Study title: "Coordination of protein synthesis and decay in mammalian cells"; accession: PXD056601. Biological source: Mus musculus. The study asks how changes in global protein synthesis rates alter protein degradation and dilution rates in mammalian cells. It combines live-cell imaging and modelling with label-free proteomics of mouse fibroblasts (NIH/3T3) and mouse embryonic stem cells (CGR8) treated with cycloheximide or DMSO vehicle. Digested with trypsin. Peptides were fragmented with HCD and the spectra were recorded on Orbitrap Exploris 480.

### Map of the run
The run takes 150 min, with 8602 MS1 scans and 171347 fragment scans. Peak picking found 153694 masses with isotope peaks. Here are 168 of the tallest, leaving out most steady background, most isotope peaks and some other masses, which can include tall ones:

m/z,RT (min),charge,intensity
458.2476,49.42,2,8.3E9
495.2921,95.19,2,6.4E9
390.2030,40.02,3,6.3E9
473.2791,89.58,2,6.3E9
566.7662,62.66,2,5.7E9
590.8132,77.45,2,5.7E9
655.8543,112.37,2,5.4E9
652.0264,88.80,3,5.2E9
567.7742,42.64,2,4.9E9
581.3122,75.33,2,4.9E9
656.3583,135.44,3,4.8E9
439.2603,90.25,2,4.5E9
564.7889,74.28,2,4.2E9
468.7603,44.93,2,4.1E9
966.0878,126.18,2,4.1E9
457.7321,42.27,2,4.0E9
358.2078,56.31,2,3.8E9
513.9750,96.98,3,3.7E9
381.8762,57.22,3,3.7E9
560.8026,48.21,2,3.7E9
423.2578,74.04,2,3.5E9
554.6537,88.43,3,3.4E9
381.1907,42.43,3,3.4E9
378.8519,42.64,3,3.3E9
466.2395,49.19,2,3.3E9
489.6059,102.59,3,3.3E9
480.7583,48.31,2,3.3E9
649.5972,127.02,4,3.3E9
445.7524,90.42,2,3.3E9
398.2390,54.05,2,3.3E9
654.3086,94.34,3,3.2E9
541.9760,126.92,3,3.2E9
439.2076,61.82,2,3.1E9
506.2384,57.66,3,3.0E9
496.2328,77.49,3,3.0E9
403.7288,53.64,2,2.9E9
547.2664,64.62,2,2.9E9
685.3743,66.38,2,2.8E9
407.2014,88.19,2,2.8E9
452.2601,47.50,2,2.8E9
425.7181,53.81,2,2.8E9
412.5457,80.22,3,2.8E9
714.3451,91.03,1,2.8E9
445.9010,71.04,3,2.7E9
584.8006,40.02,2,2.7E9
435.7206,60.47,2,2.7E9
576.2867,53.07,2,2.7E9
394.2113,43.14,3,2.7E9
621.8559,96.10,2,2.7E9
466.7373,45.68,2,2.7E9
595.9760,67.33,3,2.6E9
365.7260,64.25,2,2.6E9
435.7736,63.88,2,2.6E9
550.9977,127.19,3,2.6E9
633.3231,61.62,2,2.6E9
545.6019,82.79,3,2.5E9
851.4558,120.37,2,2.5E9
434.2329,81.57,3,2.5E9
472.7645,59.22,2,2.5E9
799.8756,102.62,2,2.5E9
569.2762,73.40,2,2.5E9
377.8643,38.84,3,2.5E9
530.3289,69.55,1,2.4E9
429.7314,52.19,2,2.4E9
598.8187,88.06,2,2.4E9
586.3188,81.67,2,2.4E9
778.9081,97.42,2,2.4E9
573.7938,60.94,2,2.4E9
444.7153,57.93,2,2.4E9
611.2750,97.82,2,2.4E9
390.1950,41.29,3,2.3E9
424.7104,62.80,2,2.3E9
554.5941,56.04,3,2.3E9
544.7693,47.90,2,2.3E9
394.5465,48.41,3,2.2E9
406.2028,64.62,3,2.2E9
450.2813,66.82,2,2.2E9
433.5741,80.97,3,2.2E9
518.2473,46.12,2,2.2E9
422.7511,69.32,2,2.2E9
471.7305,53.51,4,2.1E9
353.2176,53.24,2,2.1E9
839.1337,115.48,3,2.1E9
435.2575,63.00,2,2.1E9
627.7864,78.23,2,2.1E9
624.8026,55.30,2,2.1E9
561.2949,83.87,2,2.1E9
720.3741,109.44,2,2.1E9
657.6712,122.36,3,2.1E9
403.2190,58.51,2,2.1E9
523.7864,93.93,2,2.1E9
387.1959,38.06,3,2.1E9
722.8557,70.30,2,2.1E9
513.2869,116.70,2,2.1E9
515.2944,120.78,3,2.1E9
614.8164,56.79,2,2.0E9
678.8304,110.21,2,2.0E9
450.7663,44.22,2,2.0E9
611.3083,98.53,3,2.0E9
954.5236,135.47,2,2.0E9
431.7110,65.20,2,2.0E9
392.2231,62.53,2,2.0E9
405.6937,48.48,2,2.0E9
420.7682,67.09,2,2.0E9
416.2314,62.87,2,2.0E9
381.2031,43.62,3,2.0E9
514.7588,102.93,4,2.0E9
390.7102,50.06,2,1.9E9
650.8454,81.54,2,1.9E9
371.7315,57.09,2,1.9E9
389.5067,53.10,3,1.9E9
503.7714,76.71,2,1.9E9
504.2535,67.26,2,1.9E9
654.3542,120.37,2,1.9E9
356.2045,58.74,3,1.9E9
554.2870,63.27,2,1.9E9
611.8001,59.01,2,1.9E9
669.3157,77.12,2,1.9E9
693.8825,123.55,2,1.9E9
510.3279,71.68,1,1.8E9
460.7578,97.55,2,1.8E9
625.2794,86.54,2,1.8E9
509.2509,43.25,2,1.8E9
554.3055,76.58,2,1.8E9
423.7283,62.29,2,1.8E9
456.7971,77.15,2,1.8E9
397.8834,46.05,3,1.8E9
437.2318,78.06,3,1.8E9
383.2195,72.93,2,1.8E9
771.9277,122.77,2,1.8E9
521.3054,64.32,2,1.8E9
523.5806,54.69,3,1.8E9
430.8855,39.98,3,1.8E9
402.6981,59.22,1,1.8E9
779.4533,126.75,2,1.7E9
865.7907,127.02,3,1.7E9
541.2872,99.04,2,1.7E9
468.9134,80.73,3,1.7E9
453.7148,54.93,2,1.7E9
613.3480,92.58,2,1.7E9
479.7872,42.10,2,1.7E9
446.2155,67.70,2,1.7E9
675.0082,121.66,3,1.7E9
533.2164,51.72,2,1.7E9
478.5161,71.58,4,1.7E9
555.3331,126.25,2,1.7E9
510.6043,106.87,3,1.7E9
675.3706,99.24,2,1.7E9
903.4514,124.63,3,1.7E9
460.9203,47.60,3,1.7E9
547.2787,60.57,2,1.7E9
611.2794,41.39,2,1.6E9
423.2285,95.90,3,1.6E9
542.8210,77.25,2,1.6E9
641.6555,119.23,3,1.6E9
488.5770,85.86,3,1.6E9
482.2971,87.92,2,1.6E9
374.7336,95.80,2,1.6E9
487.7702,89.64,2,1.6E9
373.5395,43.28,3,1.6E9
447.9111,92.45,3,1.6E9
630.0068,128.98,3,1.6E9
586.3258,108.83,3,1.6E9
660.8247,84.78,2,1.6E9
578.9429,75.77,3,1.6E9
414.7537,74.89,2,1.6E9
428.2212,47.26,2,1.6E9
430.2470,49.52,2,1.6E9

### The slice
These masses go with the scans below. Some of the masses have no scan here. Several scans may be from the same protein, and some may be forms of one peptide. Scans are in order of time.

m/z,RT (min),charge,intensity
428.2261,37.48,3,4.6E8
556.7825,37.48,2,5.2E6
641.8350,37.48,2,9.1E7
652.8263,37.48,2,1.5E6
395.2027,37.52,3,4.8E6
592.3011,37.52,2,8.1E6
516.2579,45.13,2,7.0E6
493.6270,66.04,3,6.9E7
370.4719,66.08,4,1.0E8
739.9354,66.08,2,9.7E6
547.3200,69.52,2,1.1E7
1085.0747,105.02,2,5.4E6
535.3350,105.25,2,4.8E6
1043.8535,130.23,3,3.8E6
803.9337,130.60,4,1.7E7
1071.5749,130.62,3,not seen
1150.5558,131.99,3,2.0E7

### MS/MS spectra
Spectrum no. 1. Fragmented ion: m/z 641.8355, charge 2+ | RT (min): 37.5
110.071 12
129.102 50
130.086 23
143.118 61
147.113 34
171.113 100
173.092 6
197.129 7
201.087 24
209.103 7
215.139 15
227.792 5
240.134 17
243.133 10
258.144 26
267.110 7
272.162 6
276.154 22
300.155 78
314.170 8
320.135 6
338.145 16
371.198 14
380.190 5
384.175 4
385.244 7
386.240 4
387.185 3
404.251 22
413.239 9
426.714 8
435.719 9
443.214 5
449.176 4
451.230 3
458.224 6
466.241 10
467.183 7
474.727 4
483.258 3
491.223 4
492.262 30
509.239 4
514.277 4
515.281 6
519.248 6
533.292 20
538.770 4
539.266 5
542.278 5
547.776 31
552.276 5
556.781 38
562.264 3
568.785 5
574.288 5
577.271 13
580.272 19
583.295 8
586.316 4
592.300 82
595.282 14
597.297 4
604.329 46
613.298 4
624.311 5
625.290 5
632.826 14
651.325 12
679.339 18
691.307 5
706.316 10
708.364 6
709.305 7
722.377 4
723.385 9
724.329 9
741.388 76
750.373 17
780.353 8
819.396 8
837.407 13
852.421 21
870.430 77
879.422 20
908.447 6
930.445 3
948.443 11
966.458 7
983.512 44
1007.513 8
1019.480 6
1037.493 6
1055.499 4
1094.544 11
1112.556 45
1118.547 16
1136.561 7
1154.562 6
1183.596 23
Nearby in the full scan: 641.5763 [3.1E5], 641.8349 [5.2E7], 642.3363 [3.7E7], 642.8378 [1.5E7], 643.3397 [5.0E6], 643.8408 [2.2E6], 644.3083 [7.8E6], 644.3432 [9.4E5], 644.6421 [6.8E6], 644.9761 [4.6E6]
Peaks accounted for:
147.113: y1 +K
276.154: y2 +E
404.251: y3 +K
533.292: y4 +E
604.329: y5 +A
741.388: y6 +H
371.198: y6++
870.430: y7 +E
435.719: y7++
983.512: y8 +I
492.262: y8++
1112.556: y9 +E
556.781: y9++
1183.596: y10 +A
592.300: y10++
171.113: b2 +VA
300.155: b3 +E
413.239: b4 +I
542.278: b5 +E
679.339: b6 +H
750.373: b7 +A
879.422: b8 +E
1007.513: b9 +K
1136.561: b10 +E
568.785: b10++
129.102: y1-H2O
130.086: y1-NH3
258.144: y2-H2O
386.240: y3-H2O
515.281: y4-H2O
586.316: y5-H2O
723.385: y6-H2O
852.421: y7-H2O
426.714: y7-H2O++
483.258: y8-H2O++
1094.544: y9-H2O
547.776: y9-H2O++
583.295: y10-H2O++
1118.547: b10-H2O
143.118: a2
272.162: a3
385.244: a4
722.377: a7
632.826: parent-H2O++
173.092: internal AE-CO
201.087: internal AE
209.103: internal HA
215.139: internal EI-CO
243.133: internal EI
267.110: internal EH
314.170: internal AEI
320.135: internal EHA-H2O
338.145: internal EHA
380.190: internal IEH
387.185: internal EKE
443.214: internal AEIE
451.230: internal IEHA
458.224: internal AEKE
466.241: internal HAEK
110.071: H immonium
Top candidate: VAEIEHAEKEK
P(correct): 99%
From: T-complex protein 1 subunit beta (Cct2, P80314)

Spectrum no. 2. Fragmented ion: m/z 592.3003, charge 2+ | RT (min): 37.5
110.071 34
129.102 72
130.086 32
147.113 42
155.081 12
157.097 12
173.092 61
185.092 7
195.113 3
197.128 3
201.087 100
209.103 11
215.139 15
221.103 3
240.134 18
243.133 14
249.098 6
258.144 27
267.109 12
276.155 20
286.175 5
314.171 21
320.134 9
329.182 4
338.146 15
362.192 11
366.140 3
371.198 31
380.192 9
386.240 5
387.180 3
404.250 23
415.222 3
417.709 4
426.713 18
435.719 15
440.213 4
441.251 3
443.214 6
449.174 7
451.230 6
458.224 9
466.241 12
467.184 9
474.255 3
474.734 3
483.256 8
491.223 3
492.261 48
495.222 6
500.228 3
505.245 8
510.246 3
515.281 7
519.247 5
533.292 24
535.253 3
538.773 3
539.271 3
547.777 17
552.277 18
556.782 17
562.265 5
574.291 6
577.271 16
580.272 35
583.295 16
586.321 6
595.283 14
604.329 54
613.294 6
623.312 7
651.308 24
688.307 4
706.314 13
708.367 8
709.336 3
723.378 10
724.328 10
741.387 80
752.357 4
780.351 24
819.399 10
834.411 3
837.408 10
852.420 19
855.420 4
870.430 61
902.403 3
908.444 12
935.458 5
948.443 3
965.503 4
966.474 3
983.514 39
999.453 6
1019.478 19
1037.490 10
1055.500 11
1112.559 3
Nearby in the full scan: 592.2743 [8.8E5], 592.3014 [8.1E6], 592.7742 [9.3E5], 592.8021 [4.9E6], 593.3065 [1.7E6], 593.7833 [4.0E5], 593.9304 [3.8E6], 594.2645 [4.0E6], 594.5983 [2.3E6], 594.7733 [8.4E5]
Against scan 1, this peptide measures about 99.07 Da lighter. Shared peaks include scan 1's y6, y6++, y7, y7++, y8, y8++, y9 and y9++. Shifted by that mass: scan 1's b3 to 201.087 (b2 here), b4 to 314.171 (b3 here), b5 to 443.214 (b4 here), b6 to 580.272 (b5 here), b7 to 651.308 (b6 here).
Peaks accounted for:
147.113: y1 +K
276.155: y2 +E
404.250: y3 +K
533.292: y4 +E
604.329: y5 +A
741.387: y6 +H
371.198: y6++
870.430: y7 +E
435.719: y7++
983.514: y8 +I
492.261: y8++
1112.559: y9 +E
556.782: y9++
201.087: b2 +AE
314.171: b3 +I
443.214: b4 +E
580.272: b5 +H
651.308: b6 +A
780.351: b7 +E
908.444: b8 +K
1037.490: b9 +E
519.247: b9++
129.102: y1-H2O
130.086: y1-NH3
258.144: y2-H2O
386.240: y3-H2O
515.281: y4-H2O
586.321: y5-H2O
723.378: y6-H2O
362.192: y6-H2O++
852.420: y7-H2O
426.713: y7-H2O++
965.503: y8-H2O
483.256: y8-H2O++
547.777: y9-H2O++
562.265: b5-H2O
1019.478: b9-H2O
510.246: b9-H2O++
173.092: a2
286.175: a3
552.277: a5
623.312: a6
752.357: a7
583.295: parent-H2O++
209.103: internal HA
215.139: internal EI-CO
243.133: internal EI
249.098: internal EH-H2O
267.109: internal EH
320.134: internal EHA-H2O
329.182: internal AEK
338.146: internal EHA
380.192: internal IEH
451.230: internal IEHA
458.224: internal AEKE
466.241: internal HAEK
467.184: internal EHAE
110.071: H immonium
Top candidate: AEIEHAEKEK
P(correct): 99%
From: T-complex protein 1 subunit beta (Cct2, P80314)

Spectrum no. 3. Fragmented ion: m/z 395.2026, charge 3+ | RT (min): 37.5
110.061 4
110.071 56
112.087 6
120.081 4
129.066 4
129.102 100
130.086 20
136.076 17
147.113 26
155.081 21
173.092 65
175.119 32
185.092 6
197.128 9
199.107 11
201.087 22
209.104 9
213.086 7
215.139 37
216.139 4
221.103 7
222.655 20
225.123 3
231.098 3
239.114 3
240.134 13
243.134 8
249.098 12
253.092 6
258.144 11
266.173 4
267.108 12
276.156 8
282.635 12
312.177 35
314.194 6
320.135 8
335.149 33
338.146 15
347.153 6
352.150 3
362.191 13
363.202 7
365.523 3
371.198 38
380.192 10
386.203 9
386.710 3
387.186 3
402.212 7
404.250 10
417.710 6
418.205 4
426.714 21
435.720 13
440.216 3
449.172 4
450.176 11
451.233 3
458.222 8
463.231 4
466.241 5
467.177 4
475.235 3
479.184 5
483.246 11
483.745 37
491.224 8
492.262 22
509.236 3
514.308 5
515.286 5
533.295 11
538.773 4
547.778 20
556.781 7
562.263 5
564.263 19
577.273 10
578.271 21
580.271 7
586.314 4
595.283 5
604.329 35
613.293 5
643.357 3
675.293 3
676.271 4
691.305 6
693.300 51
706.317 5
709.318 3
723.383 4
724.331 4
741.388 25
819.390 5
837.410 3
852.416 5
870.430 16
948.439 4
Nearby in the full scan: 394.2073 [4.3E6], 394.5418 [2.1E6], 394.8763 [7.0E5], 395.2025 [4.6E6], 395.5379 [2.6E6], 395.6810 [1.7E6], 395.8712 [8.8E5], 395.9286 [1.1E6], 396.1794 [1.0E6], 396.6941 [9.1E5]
The same neutral mass as scan 2, in a different charge state and at about the same time. Shared peaks include that scan's y4, y5, y6, y6++, y7, y7++, y8++ and y9++.
Peaks accounted for:
147.113: y1 +K
276.156: y2 +E
404.250: y3 +K
533.295: y4 +E
604.329: y5 +A
741.388: y6 +H
371.198: y6++
870.430: y7 +E
435.720: y7++
492.262: y8++ +I
556.781: y9++ +E
201.087: b2 +AE
580.271: b5 +IEH
129.102: y1-H2O
130.086: y1-NH3
258.144: y2-H2O
515.286: y4-H2O
586.314: y5-H2O
723.383: y6-H2O
362.191: y6-H2O++
852.416: y7-H2O
426.714: y7-H2O++
483.745: y8-NH3++
547.778: y9-H2O++
562.263: b5-H2O
173.092: a2
320.135: internal EHA-H2O
338.146: internal EHA
380.192: internal IEH
387.186: internal EKE
451.233: internal IEHA
458.222: internal AEKE
466.241: internal HAEK
509.236: internal EIEH
110.071: H immonium
Top candidate: AEIEHAEKEK
P(correct): 99%
From: T-complex protein 1 subunit beta (Cct2, P80314)

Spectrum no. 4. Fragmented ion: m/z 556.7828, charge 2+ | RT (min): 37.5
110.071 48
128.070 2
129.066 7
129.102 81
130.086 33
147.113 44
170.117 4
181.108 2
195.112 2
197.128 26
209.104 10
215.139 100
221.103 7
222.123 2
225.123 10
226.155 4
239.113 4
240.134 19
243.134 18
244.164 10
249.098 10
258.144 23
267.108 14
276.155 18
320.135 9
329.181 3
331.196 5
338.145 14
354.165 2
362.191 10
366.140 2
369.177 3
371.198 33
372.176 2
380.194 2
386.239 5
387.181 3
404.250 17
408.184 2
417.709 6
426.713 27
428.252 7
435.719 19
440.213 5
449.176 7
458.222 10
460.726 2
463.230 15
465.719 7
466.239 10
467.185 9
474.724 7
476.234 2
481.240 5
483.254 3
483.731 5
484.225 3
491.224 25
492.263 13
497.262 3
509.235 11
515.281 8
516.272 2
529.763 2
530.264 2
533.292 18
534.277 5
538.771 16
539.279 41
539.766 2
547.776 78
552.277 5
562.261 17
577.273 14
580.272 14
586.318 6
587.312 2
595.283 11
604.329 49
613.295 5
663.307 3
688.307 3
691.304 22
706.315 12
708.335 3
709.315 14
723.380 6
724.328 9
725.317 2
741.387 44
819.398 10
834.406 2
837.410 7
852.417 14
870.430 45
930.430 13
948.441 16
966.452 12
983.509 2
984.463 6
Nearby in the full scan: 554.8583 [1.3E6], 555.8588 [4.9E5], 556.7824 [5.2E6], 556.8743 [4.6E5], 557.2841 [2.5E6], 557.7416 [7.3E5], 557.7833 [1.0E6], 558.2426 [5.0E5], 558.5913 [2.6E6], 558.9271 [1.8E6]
Against scan 3, the neutral mass is about 71.03 Da lighter. Recurring here: scan 3's y3, y4, y5, y6, y6++, y7, y7++ and y8++. Shifted by that mass: that scan's b5 to 509.235 (b4 here).
Peaks accounted for:
147.113: y1 +K
276.155: y2 +E
404.250: y3 +K
533.292: y4 +E
604.329: y5 +A
741.387: y6 +H
371.198: y6++
870.430: y7 +E
435.719: y7++
983.509: y8 +I
492.263: y8++
243.134: b2 +EI
372.176: b3 +E
509.235: b4 +H
580.272: b5 +A
709.315: b6 +E
837.410: b7 +K
966.452: b8 +E
483.731: b8++
129.102: y1-H2O
130.086: y1-NH3
258.144: y2-H2O
386.239: y3-H2O
515.281: y4-H2O
586.318: y5-H2O
723.380: y6-H2O
362.191: y6-H2O++
852.417: y7-H2O
426.713: y7-H2O++
483.254: y8-H2O++
225.123: b2-H2O
354.165: b3-H2O
491.224: b4-H2O
562.261: b5-H2O
691.304: b6-H2O
819.398: b7-H2O
948.441: b8-H2O
474.724: b8-H2O++
215.139: a2
481.240: a4
552.277: a5
547.776: parent-H2O++
181.108: internal HA-CO
209.104: internal HA
239.113: internal EH-CO
249.098: internal EH-H2O
267.108: internal EH
320.135: internal EHA-H2O
329.181: internal AEK
338.145: internal EHA
380.194: internal IEH
458.222: internal AEKE
466.239: internal HAEK
467.185: internal EHAE
110.071: H immonium
Top candidate: EIEHAEKEK
P(correct): 99%
From: T-complex protein 1 subunit beta (Cct2, P80314)

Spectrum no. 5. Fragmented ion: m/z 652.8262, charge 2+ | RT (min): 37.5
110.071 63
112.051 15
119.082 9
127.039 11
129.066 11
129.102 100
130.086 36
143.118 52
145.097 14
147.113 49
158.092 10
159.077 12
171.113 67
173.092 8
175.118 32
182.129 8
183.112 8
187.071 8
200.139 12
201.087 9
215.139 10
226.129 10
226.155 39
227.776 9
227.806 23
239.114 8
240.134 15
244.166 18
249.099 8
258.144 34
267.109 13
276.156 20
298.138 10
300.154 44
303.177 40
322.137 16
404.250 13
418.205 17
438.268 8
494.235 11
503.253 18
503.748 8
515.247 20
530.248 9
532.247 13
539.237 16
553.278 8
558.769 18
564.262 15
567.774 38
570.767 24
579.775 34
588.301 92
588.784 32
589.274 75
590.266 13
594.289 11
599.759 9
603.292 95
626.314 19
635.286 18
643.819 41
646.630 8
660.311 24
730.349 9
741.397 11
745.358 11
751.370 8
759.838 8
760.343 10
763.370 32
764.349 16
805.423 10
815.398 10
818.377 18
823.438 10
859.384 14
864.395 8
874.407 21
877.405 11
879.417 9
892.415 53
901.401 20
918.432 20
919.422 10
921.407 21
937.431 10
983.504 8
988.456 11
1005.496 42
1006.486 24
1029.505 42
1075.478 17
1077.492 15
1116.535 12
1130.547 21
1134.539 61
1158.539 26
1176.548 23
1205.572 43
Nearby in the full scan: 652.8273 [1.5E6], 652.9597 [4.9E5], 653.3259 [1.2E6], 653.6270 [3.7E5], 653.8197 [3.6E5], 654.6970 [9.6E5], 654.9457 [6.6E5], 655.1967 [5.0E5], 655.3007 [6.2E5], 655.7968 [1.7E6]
Relative to scan 1, this peptide measures about 21.98 Da heavier. Recurring here: scan 1's b2, b3, y1, y2 and y3. Moved by the same mass, divided by the ion's charge: that scan's b8 to 901.401, b9 to 1029.505, b10 to 1158.539, b10++ to 579.775, y5 to 626.314.
Peaks accounted for:
147.113: y1 +K
276.156: y2 +E
404.250: y3 +K
626.314: y5 +AE[+21.9819]
763.370: y6 +H
892.415: y7 +E
1005.496: y8 +I
503.253: y8++
1134.539: y9 +E
567.774: y9++
1205.572: y10 +A
603.292: y10++
171.113: b2 +VA
300.154: b3 +E
901.401: b8
1029.505: b9 +K
515.247: b9++
1158.539: b10 +E
579.775: b10++
129.102: y1-H2O
130.086: y1-NH3
258.144: y2-H2O
745.358: y6-H2O
874.407: y7-H2O
1116.535: y9-H2O
558.769: y9-H2O++
594.289: y10-H2O++
570.767: b10-H2O++
143.118: a2
1130.547: a10
643.819: parent-H2O++
173.092: internal AE-CO
201.087: internal AE
239.114: internal EH-CO
249.099: internal EH-H2O
267.109: internal EH
110.071: H immonium
Top candidate: VAEIEHAEKEK, carrying a sodium ion in place of a proton (+21.982 Da) at an undetermined site
P(correct): 90%
From: T-complex protein 1 subunit beta (Cct2, P80314)

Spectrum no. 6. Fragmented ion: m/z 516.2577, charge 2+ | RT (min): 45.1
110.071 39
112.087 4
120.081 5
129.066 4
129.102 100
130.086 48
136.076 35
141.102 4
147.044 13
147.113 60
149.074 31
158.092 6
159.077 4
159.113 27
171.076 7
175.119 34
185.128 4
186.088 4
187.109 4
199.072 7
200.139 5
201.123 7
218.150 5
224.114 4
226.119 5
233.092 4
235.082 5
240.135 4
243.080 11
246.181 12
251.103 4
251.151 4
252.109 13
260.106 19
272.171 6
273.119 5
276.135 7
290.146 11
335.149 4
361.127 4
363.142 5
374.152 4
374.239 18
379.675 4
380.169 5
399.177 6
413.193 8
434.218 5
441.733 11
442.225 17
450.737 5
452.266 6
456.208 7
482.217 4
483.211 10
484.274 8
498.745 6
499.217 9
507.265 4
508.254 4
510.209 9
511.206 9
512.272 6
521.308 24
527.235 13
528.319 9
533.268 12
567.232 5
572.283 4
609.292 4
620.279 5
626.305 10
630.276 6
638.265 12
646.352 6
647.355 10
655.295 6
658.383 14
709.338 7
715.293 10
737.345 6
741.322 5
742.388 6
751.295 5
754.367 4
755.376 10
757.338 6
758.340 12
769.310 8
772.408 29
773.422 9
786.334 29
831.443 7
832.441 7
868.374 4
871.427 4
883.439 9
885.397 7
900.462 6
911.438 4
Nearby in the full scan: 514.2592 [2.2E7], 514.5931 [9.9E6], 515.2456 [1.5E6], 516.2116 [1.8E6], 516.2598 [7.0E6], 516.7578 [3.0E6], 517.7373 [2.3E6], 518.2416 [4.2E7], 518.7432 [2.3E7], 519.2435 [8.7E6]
Peaks accounted for:
147.113: y1 +K
246.181: y2 +V
374.239: y4 +GA
521.308: y5 +F
772.408: y7 +NH
900.462: y8 +Q
450.737: y8++
260.106: b2 +MQ
374.152: b3 +N
511.206: b4 +H
715.293: b6 +FG
786.334: b7 +A
885.397: b8 +V
129.102: y1-H2O
130.086: y1-NH3
755.376: y7-NH3
883.439: y8-NH3
442.225: y8-NH3++
243.080: b2-NH3
769.310: b7-NH3
868.374: b8-NH3
483.211: a4
758.340: a7
276.135: internal FGA
380.169: internal QNH
399.177: internal NHF
413.193: internal HFGA
527.235: internal QNHF
110.071: H immonium
120.081: F immonium
Top candidate: MQNHFGAVK
P(correct): 99%
From: Nuclear pore complex protein Nup54 (Nup54, Q8BTS4)

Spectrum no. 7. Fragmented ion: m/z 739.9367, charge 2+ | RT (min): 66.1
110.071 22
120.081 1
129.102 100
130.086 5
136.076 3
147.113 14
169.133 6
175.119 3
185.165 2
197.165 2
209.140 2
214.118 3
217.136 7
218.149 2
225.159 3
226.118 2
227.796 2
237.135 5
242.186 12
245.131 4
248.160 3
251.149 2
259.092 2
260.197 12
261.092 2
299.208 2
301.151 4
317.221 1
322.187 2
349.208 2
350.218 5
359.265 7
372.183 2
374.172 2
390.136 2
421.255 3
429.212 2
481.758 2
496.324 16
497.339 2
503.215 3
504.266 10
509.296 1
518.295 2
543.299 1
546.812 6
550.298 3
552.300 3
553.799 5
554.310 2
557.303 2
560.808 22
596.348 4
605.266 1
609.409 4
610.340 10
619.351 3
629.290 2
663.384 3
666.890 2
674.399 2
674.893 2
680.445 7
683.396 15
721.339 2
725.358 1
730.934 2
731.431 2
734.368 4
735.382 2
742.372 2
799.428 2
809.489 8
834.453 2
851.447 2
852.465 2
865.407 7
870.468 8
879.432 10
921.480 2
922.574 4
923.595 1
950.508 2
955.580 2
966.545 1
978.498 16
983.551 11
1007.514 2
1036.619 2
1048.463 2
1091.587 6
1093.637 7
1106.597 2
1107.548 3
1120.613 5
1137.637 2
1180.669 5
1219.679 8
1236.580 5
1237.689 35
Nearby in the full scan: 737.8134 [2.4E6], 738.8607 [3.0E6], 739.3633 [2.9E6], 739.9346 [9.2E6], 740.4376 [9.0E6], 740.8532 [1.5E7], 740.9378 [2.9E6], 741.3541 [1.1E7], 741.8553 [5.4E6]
Peaks accounted for:
147.113: y1 +K
260.197: y2 +I
359.265: y3 +V
496.324: y4 +H
609.409: y5 +I
680.445: y6 +A
809.489: y7 +E
922.574: y8 +L
1036.619: y9 +N
1093.637: y10 +G
1180.669: y11 +S
1237.689: y12 +G
619.351: y12++
683.396: y13++ +K
242.186: b2 +LK
299.208: b3 +G
557.303: b6 +SGN
799.428: b8 +LE
870.468: b9 +A
983.551: b10 +I
1120.613: b11 +H
560.808: b11++
1219.679: b12 +V
610.340: b12++
666.890: b13++ +I
129.102: y1-H2O
130.086: y1-NH3
225.159: b2-NH3
852.465: b9-H2O
552.300: b11-NH3++
730.934: parent-H2O++
731.431: parent-NH3++
209.140: internal HV-CO
237.135: internal HV
251.149: internal IH
322.187: internal AIH
350.218: internal IHV
421.255: internal AIHV
110.071: H immonium
Top candidate: LKGSGNLEAIHVIK
P(correct): 99%
From: T-complex protein 1 subunit beta (Cct2, P80314)
Likely interfering peptide: LMEEIMSEKENK, charge 2, m/z 740.85; its peaks: b2 245.131, b3 374.172, b4 503.215, y4 518.295, y6 734.368, y7 865.407, y8 978.498, y10 1236.580

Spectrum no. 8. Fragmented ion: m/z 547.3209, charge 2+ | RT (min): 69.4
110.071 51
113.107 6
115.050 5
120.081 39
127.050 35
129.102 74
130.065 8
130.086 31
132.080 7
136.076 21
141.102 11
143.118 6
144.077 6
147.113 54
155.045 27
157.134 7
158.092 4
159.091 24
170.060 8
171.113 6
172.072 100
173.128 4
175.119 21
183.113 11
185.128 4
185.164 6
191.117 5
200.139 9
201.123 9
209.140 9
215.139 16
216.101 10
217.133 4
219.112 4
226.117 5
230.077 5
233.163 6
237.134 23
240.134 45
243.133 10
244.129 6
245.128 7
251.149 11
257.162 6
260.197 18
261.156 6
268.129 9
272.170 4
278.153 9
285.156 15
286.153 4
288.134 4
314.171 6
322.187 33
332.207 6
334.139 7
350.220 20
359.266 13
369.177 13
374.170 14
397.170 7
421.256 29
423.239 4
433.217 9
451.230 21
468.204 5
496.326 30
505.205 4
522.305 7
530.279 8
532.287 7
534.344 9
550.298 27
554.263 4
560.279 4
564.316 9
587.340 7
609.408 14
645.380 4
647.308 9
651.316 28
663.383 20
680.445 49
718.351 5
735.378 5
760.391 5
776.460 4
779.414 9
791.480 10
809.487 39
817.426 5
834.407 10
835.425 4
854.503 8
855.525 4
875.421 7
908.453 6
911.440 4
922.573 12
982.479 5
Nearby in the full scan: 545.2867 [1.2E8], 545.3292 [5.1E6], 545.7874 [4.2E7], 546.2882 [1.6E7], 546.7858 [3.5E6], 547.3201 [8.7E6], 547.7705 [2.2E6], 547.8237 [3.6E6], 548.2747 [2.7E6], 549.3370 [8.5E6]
Against scan 7, the neutral mass is about 385.23 Da lighter. Recurring here: scan 7's y1, y2, y3, y4, y5, y6, y7 and y8. Moved by the same mass: scan 7's b6 to 172.072 (b2 here), b11 to 735.378 (b7 here).
Peaks accounted for:
147.113: y1 +K
260.197: y2 +I
359.266: y3 +V
496.326: y4 +H
609.408: y5 +I
680.445: y6 +A
809.487: y7 +E
922.573: y8 +L
172.072: b2 +GN
285.156: b3 +L
735.378: b7
129.102: y1-H2O
130.086: y1-NH3
791.480: y7-H2O
155.045: b2-NH3
268.129: b3-NH3
397.170: b4-NH3
468.204: b5-NH3
718.351: b7-NH3
817.426: b8-NH3
144.077: a2
257.162: a3
314.171: internal LEA
322.187: internal AIH
350.220: internal IHV
421.256: internal AIHV
451.230: internal EAIH
110.071: H immonium
Top candidate: GNLEAIHVIK
P(correct): 99%
From: T-complex protein 1 subunit beta (Cct2, P80314)

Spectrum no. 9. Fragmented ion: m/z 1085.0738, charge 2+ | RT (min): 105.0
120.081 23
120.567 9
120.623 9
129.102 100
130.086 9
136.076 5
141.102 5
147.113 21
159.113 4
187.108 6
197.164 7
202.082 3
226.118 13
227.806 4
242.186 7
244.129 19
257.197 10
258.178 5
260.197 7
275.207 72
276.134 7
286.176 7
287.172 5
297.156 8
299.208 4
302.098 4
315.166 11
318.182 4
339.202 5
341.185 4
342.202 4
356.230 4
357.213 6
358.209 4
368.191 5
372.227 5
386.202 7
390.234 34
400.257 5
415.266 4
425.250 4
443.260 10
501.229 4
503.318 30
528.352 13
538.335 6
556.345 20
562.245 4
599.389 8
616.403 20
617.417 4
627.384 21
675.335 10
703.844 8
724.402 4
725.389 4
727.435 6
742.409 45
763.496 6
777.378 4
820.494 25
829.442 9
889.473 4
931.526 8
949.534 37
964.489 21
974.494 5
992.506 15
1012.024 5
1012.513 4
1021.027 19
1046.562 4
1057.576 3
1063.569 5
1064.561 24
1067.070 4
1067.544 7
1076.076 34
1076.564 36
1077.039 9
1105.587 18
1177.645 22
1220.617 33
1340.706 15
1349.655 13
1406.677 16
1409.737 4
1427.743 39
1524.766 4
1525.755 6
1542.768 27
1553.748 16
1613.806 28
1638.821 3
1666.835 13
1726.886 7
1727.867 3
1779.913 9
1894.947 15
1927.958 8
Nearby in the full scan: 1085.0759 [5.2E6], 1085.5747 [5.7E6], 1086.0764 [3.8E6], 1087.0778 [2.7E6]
Peaks accounted for:
147.113: y1 +K
275.207: y2 +K
390.234: y3 +D
503.318: y4 +L
616.403: y5 +L
820.494: y7 +GF
949.534: y8 +E
1064.561: y9 +D
1177.645: y10 +L
1340.706: y11 +Y
1427.743: y12 +S
1542.768: y13 +D
1613.806: y14 +A
1726.886: y15 +L
1927.958: y18 +GGS
964.489: y18++
1021.027: y19++ +L
242.186: b2 +KL
299.208: b3 +G
356.230: b4 +G
443.260: b5 +S
556.345: b6 +L
627.384: b7 +A
742.409: b8 +D
829.442: b9 +S
992.506: b10 +Y
1105.587: b11 +L
1220.617: b12 +D
1349.655: b13 +E
675.335: b13++
1406.677: b14 +G
703.844: b14++
1553.748: b15 +F
777.378: b15++
1666.835: b16 +L
1779.913: b17 +L
1894.947: b18 +D
1012.024: b19++ +K
129.102: y1-H2O
130.086: y1-NH3
257.197: y2-H2O
258.178: y2-NH3
372.227: y3-H2O
931.526: y8-H2O
1409.737: y12-H2O
1524.766: y13-H2O
1012.513: y19-NH3++
339.202: b4-NH3
425.250: b5-H2O
538.335: b6-H2O
724.402: b8-H2O
725.389: b8-NH3
974.494: b10-H2O
415.266: a5
528.352: a6
599.389: a7
1525.755: a15
1076.076: parent-H2O++
1076.564: parent-NH3++
202.082: internal GGS
244.129: internal DK
302.098: internal DEG
315.166: internal LGGS
318.182: internal GFL
342.202: internal LLD
357.213: internal LDK
120.081: F immonium
136.076: Y immonium
Top candidate: KLGGSLADSYLDEGFLLDKK
P(correct): 99%
From: T-complex protein 1 subunit beta (Cct2, P80314)

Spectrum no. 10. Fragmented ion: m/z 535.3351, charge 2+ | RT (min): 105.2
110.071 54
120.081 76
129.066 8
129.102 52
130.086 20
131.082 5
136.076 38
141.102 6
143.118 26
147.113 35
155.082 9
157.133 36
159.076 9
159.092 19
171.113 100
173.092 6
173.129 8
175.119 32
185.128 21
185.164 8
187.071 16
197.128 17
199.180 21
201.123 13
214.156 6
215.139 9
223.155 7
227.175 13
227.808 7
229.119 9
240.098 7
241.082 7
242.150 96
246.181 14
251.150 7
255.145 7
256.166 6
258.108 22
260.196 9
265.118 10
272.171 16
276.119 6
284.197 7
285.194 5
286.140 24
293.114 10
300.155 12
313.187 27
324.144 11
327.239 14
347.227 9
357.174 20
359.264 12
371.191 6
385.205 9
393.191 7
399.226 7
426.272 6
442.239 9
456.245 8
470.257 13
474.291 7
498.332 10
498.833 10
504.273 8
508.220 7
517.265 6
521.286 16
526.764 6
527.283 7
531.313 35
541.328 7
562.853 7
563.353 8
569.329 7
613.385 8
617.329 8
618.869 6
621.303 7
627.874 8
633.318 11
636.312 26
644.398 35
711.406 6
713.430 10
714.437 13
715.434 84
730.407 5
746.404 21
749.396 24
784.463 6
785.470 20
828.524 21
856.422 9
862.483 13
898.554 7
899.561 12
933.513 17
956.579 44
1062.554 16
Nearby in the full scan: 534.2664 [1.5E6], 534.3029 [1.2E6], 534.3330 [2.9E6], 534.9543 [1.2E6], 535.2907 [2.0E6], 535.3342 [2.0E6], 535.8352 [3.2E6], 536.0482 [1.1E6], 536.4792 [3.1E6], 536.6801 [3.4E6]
Peaks accounted for:
147.113: y1 +K
246.181: y2 +V
359.264: y3 +L
474.291: y4 +D
531.313: y5 +G
644.398: y6 +I
715.434: y7 +A
828.524: y8 +I
899.561: y9 +A
956.579: y10 +G
171.113: b2 +IG
242.150: b3 +A
426.272: b5 +IA
711.406: b8 +IGD
129.102: y1-H2O
130.086: y1-NH3
143.118: a2
214.156: a3
256.166: internal AIA
286.140: internal IGD
313.187: internal GAIA
399.226: internal IGDL
Top candidate: IGAIAIGDLVK
P(correct): 99%
From: T-complex protein 1 subunit beta (Cct2, P80314)

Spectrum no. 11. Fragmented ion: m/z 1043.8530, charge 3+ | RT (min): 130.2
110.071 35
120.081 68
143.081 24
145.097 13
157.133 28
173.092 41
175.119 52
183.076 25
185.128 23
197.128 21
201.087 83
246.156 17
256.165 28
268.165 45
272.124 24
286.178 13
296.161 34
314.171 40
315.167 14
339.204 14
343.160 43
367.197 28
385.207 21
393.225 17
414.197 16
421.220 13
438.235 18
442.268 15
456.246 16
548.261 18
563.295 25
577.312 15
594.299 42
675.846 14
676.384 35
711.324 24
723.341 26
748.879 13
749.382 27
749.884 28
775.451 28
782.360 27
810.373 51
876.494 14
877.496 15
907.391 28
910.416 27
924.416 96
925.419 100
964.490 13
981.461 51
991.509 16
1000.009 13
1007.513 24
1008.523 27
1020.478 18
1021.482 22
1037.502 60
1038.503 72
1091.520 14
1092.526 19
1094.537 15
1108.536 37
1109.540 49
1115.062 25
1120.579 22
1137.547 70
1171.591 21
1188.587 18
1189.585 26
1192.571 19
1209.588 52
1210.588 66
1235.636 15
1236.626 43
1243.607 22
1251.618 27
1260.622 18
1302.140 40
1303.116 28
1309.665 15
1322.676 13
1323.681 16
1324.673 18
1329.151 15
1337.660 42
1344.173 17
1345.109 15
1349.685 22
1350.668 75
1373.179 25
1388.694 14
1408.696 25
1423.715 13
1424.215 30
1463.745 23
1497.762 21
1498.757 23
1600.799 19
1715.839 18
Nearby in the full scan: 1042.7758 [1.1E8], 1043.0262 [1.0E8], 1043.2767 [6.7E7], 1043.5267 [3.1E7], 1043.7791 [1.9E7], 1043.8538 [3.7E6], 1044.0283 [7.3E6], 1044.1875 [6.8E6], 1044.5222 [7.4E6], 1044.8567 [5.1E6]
Peaks accounted for:
175.119: y1 +R
548.261: y4 +MNQ
711.324: y5 +Y
782.360: y6 +A
910.416: y7 +Q
981.461: y8 +A
1137.547: y10 +GV
1236.626: y11 +V
1350.668: y12 +N
1463.745: y13 +L
1600.799: y14 +H
1715.839: y15 +D
964.490: y17++ +LV
1000.009: y18++ +A
1115.062: y20++ +TE
1171.591: y21++ +L
1251.618: y22++ +C[+57.0215]
1302.140: y23++ +T
1337.660: y24++ +A
1373.179: y25++ +A
1408.696: y26++ +A
201.087: b2 +EA
314.171: b3 +I
385.207: b4 +A
456.246: b5 +A
991.509: y18-NH3++
1329.151: y24-NH3++
183.076: b2-H2O
296.161: b3-H2O
367.197: b4-H2O
438.235: b5-H2O
173.092: a2
286.178: a3
315.167: internal AAAT
110.071: H immonium
Top candidate: EAIAAATC[+57.0215]LTEALVDHLNVGVAQAYMNQR
P(correct): 99%
From: Biogenesis of lysosome-related organelles complex 1 subunit 1 (Bloc1s1, O55102)
Likely interfering peptide: AALPSHVVTMLDNFPTNLHPMSQLSAAITALNSESNFAR, charge 4, m/z 1042.27; its peaks: b2 143.081, y2 246.156, b3 256.165, y3 393.225, b6 577.312, y5 594.299, y6 723.341, b8 775.451, y7 810.373, b9 876.494, y8 924.416, y9 1037.502, y10 1108.536, y11 1209.588, y12 1322.676, b13 1349.685

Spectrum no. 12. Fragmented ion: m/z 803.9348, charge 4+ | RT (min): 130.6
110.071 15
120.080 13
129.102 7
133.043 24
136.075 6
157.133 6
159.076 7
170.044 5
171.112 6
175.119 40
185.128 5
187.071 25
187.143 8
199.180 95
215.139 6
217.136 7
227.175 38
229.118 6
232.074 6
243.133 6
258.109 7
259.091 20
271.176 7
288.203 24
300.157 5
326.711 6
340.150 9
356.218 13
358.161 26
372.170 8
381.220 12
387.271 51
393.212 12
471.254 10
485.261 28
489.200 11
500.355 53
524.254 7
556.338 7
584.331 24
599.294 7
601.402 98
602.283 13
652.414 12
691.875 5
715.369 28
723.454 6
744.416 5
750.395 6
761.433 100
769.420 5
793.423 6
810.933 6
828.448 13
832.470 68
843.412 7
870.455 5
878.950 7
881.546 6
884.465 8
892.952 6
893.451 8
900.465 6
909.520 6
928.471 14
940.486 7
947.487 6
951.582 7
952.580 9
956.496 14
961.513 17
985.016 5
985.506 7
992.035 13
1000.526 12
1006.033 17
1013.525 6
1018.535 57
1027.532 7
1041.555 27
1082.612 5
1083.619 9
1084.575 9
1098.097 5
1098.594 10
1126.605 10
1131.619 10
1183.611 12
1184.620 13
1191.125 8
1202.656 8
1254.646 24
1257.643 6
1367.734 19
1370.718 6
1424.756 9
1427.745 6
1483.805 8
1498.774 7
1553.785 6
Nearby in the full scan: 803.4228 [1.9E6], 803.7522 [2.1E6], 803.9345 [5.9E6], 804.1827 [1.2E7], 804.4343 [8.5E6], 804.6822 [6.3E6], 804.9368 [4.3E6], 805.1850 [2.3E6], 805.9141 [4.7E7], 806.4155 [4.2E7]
Peaks accounted for:
175.119: y1 +R
288.203: y2 +L
387.271: y3 +V
500.355: y4 +I
601.402: y5 +T
761.433: y6 +C[+57.0215]
381.220: y6++
832.470: y7 +A
961.513: y8 +E
1018.535: y9 +G
1131.619: y10 +L
1202.656: y11 +A
227.175: b2 +LI
356.218: b3 +E
485.261: b4 +E
584.331: b5 +V
715.369: b6 +M
828.448: b7 +I
1257.643: b11
1370.718: b12 +L
1483.805: b13 +I
810.933: b14++ +H
884.465: b15++ +F
956.496: b17++ +SG
1006.033: b18++ +V
1041.555: b19++ +A
1098.097: b20++ +L
1126.605: b21++ +G
1191.125: b22++ +E
271.176: y2-NH3
1000.526: y9-H2O
1184.620: y22-NH3++
947.487: b17-H2O++
199.180: a2
157.133: internal AL-CO
159.076: internal GE-CO
171.112: internal IG
185.128: internal AL
187.071: internal GE
187.143: internal TI-CO
215.139: internal TI
229.118: internal EV
232.074: internal AC[+57.0215]
243.133: internal IE
258.109: internal GEA
259.091: internal EE
300.157: internal IGE
340.150: internal EEV-H2O
358.161: internal EEV
489.200: internal EEVM
110.071: H immonium
120.080: F immonium
133.043: C(cam) immonium
1098.594: b20++ iso1
Top candidate: LIEEVMIGEDKLIHFSGVALGEAC[+57.0215]TIVLR
P(correct): 99%
From: T-complex protein 1 subunit beta (Cct2, P80314)

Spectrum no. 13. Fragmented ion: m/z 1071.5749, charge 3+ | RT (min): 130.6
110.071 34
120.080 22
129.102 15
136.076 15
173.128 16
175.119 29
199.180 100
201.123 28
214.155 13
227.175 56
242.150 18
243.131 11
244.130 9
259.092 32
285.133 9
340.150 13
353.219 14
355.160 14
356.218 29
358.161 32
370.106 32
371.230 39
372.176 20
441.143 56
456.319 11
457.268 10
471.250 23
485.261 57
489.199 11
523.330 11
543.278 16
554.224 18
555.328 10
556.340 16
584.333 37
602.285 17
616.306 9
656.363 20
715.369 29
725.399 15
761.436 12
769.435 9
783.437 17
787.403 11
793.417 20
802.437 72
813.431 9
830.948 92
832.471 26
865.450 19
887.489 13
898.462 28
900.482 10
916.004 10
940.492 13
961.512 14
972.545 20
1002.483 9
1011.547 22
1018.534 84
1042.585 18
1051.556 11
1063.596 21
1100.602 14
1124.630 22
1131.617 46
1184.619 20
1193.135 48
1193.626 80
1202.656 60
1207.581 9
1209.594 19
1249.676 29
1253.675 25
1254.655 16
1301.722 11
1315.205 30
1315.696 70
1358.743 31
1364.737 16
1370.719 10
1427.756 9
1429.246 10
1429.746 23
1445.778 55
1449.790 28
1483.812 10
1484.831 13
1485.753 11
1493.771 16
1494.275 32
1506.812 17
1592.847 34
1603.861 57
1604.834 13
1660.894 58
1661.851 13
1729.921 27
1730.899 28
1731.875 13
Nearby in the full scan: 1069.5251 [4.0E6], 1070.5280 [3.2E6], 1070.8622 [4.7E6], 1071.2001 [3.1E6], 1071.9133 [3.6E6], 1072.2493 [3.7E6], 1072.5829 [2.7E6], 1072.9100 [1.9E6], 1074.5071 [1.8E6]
Same neutral mass as scan 12, at another charge and at about the same time. Shared peaks include scan 12's b13, y1, y6, y7, y8, y9, y10 and y11.
Peaks accounted for:
175.119: y1 +R
761.436: y6
832.471: y7 +A
961.512: y8 +E
1018.534: y9 +G
1131.617: y10 +L
1202.656: y11 +A
1301.722: y12 +V
1358.743: y13 +G
1445.778: y14 +S
1592.847: y15 +F
865.450: y16++ +H
1042.585: y19++ +KLI
1193.135: y22++ +GED
1249.676: y23++ +I
1315.205: y24++ +M
1364.737: y25++ +V
1429.246: y26++ +E
1493.771: y27++ +E
227.175: b2 +LI
356.218: b3 +E
485.261: b4 +E
584.333: b5 +V
715.369: b6 +M
1370.719: b12
1483.812: b13 +I
1427.756: y14-H2O
1184.619: y22-NH3++
199.180: a2
457.268: a4
242.150: internal ALG
244.130: internal DK
259.092: internal EE
285.133: internal HF
340.150: internal EEV-H2O
358.161: internal EEV
372.176: internal IEE
489.199: internal EEVM
110.071: H immonium
120.080: F immonium
1193.626: y22++ iso1
1315.696: y24++ iso1
1429.746: y26++ iso1
1494.275: y27++ iso1
Top candidate: LIEEVMIGEDKLIHFSGVALGEAC[+57.0215]TIVLR
P(correct): 99%
From: T-complex protein 1 subunit beta (Cct2, P80314)

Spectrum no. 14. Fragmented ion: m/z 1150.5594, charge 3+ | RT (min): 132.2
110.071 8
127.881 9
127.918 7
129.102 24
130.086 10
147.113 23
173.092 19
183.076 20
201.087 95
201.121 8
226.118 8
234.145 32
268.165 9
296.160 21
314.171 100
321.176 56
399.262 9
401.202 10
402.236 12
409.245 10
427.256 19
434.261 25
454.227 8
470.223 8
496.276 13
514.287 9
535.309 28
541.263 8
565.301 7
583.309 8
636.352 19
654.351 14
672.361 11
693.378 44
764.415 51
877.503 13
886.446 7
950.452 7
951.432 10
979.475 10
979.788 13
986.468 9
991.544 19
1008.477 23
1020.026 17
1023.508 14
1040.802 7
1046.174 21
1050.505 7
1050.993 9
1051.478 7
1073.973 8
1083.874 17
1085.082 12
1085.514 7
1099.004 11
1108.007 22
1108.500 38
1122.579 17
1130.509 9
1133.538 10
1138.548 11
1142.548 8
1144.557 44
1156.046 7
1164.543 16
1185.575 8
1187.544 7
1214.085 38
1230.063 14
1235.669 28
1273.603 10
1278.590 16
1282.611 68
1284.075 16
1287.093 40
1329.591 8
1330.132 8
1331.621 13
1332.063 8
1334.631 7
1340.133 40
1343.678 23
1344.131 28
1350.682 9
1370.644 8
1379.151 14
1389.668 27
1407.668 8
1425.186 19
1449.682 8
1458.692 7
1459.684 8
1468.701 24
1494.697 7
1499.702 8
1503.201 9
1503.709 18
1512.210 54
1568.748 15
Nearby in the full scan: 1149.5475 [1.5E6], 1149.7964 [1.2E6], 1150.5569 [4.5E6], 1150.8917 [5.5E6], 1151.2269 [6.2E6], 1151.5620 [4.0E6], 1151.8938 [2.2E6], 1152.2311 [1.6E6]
Peaks accounted for:
147.113: y1 +K
234.145: y2 +S
321.176: y3 +S
434.261: y4 +L
535.309: y5 +T
636.352: y6 +T
693.378: y7 +G
764.415: y8 +A
877.503: y9 +I
991.544: y10 +N
496.276: y10++
1122.579: y11 +M
1235.669: y12 +L
1350.682: y13 +D
1020.026: y18++
1185.575: y21++ +SDE
1214.085: y22++ +G
1340.133: y24++ +DH
1389.668: y25++ +V
1425.186: y26++ +A
1468.701: y27++ +S
1512.210: y28++ +S
1568.748: y29++ +L
1046.174: y29+++
1083.874: y30+++ +L
201.087: b2 +EA
314.171: b3 +L
427.256: b4 +L
514.287: b5 +S
672.361: b7 +SA
886.446: b9 +VD
1023.508: b10 +H
1282.611: b13 +GSD
986.468: b18++
1050.505: b19++ +Q
1108.007: b20++ +D
1164.543: b21++ +L
1230.063: b22++ +M
1287.093: b23++ +N
1379.151: b25++ +IA
1407.668: b26++ +G
129.102: y1-H2O
130.086: y1-NH3
1133.538: y20-NH3++
1273.603: y23-H2O++
1331.621: y24-NH3++
1459.684: y27-H2O++
1503.201: y28-H2O++
1503.709: y28-NH3++
183.076: b2-H2O
296.160: b3-H2O
409.245: b4-H2O
583.309: b6-H2O
654.351: b7-H2O
1099.004: b20-H2O++
1156.046: b21-NH3++
1278.590: b23-NH3++
1334.631: b24-H2O++
1370.644: b25-NH3++
1449.682: b27-NH3++
1499.702: b28-H2O++
173.092: a2
399.262: a4
1144.557: parent-H2O+++
110.071: H immonium
1108.500: b20++ iso1
Top candidate: EALLSSAVDHGSDEARFWQDLMNIAGTTLSSK
P(correct): 99%
From: T-complex protein 1 subunit beta (Cct2, P80314)

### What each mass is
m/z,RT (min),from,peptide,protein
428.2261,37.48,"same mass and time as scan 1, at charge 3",VAEIEHAEKEK,Cct2
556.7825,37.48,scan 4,EIEHAEKEK,Cct2
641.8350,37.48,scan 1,VAEIEHAEKEK,Cct2
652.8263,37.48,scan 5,VAEIEHAEKEK with a sodium ion in place of a proton (+21.982 Da); the site is not settled,Cct2
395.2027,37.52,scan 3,AEIEHAEKEK,Cct2
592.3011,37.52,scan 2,AEIEHAEKEK,Cct2
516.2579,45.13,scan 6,MQNHFGAVK,Nup54
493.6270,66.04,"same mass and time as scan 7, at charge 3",LKGSGNLEAIHVIK,Cct2
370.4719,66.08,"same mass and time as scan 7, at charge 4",LKGSGNLEAIHVIK,Cct2
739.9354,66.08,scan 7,LKGSGNLEAIHVIK,Cct2
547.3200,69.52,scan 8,GNLEAIHVIK,Cct2
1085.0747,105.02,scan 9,KLGGSLADSYLDEGFLLDKK,Cct2
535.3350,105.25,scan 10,IGAIAIGDLVK,Cct2
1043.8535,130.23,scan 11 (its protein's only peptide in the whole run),EAIAAATC[+57.0215]LTEALVDHLNVGVAQAYMNQR,Bloc1s1 (rests on one peptide)
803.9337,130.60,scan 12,LIEEVMIGEDKLIHFSGVALGEAC[+57.0215]TIVLR,Cct2
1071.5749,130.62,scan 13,LIEEVMIGEDKLIHFSGVALGEAC[+57.0215]TIVLR,Cct2
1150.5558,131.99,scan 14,EALLSSAVDHGSDEARFWQDLMNIAGTTLSSK,Cct2

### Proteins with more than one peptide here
- Scans 1, 2, 3, 4, 5, 7, 8, 9, 10, 12, 13 and 14: 9 peptides of T-complex protein 1 subunit beta (Cct2, P80314). These scans cover residues 30-40, 139-170, 190-223, 264-274 and 348-376 of its 535 residues.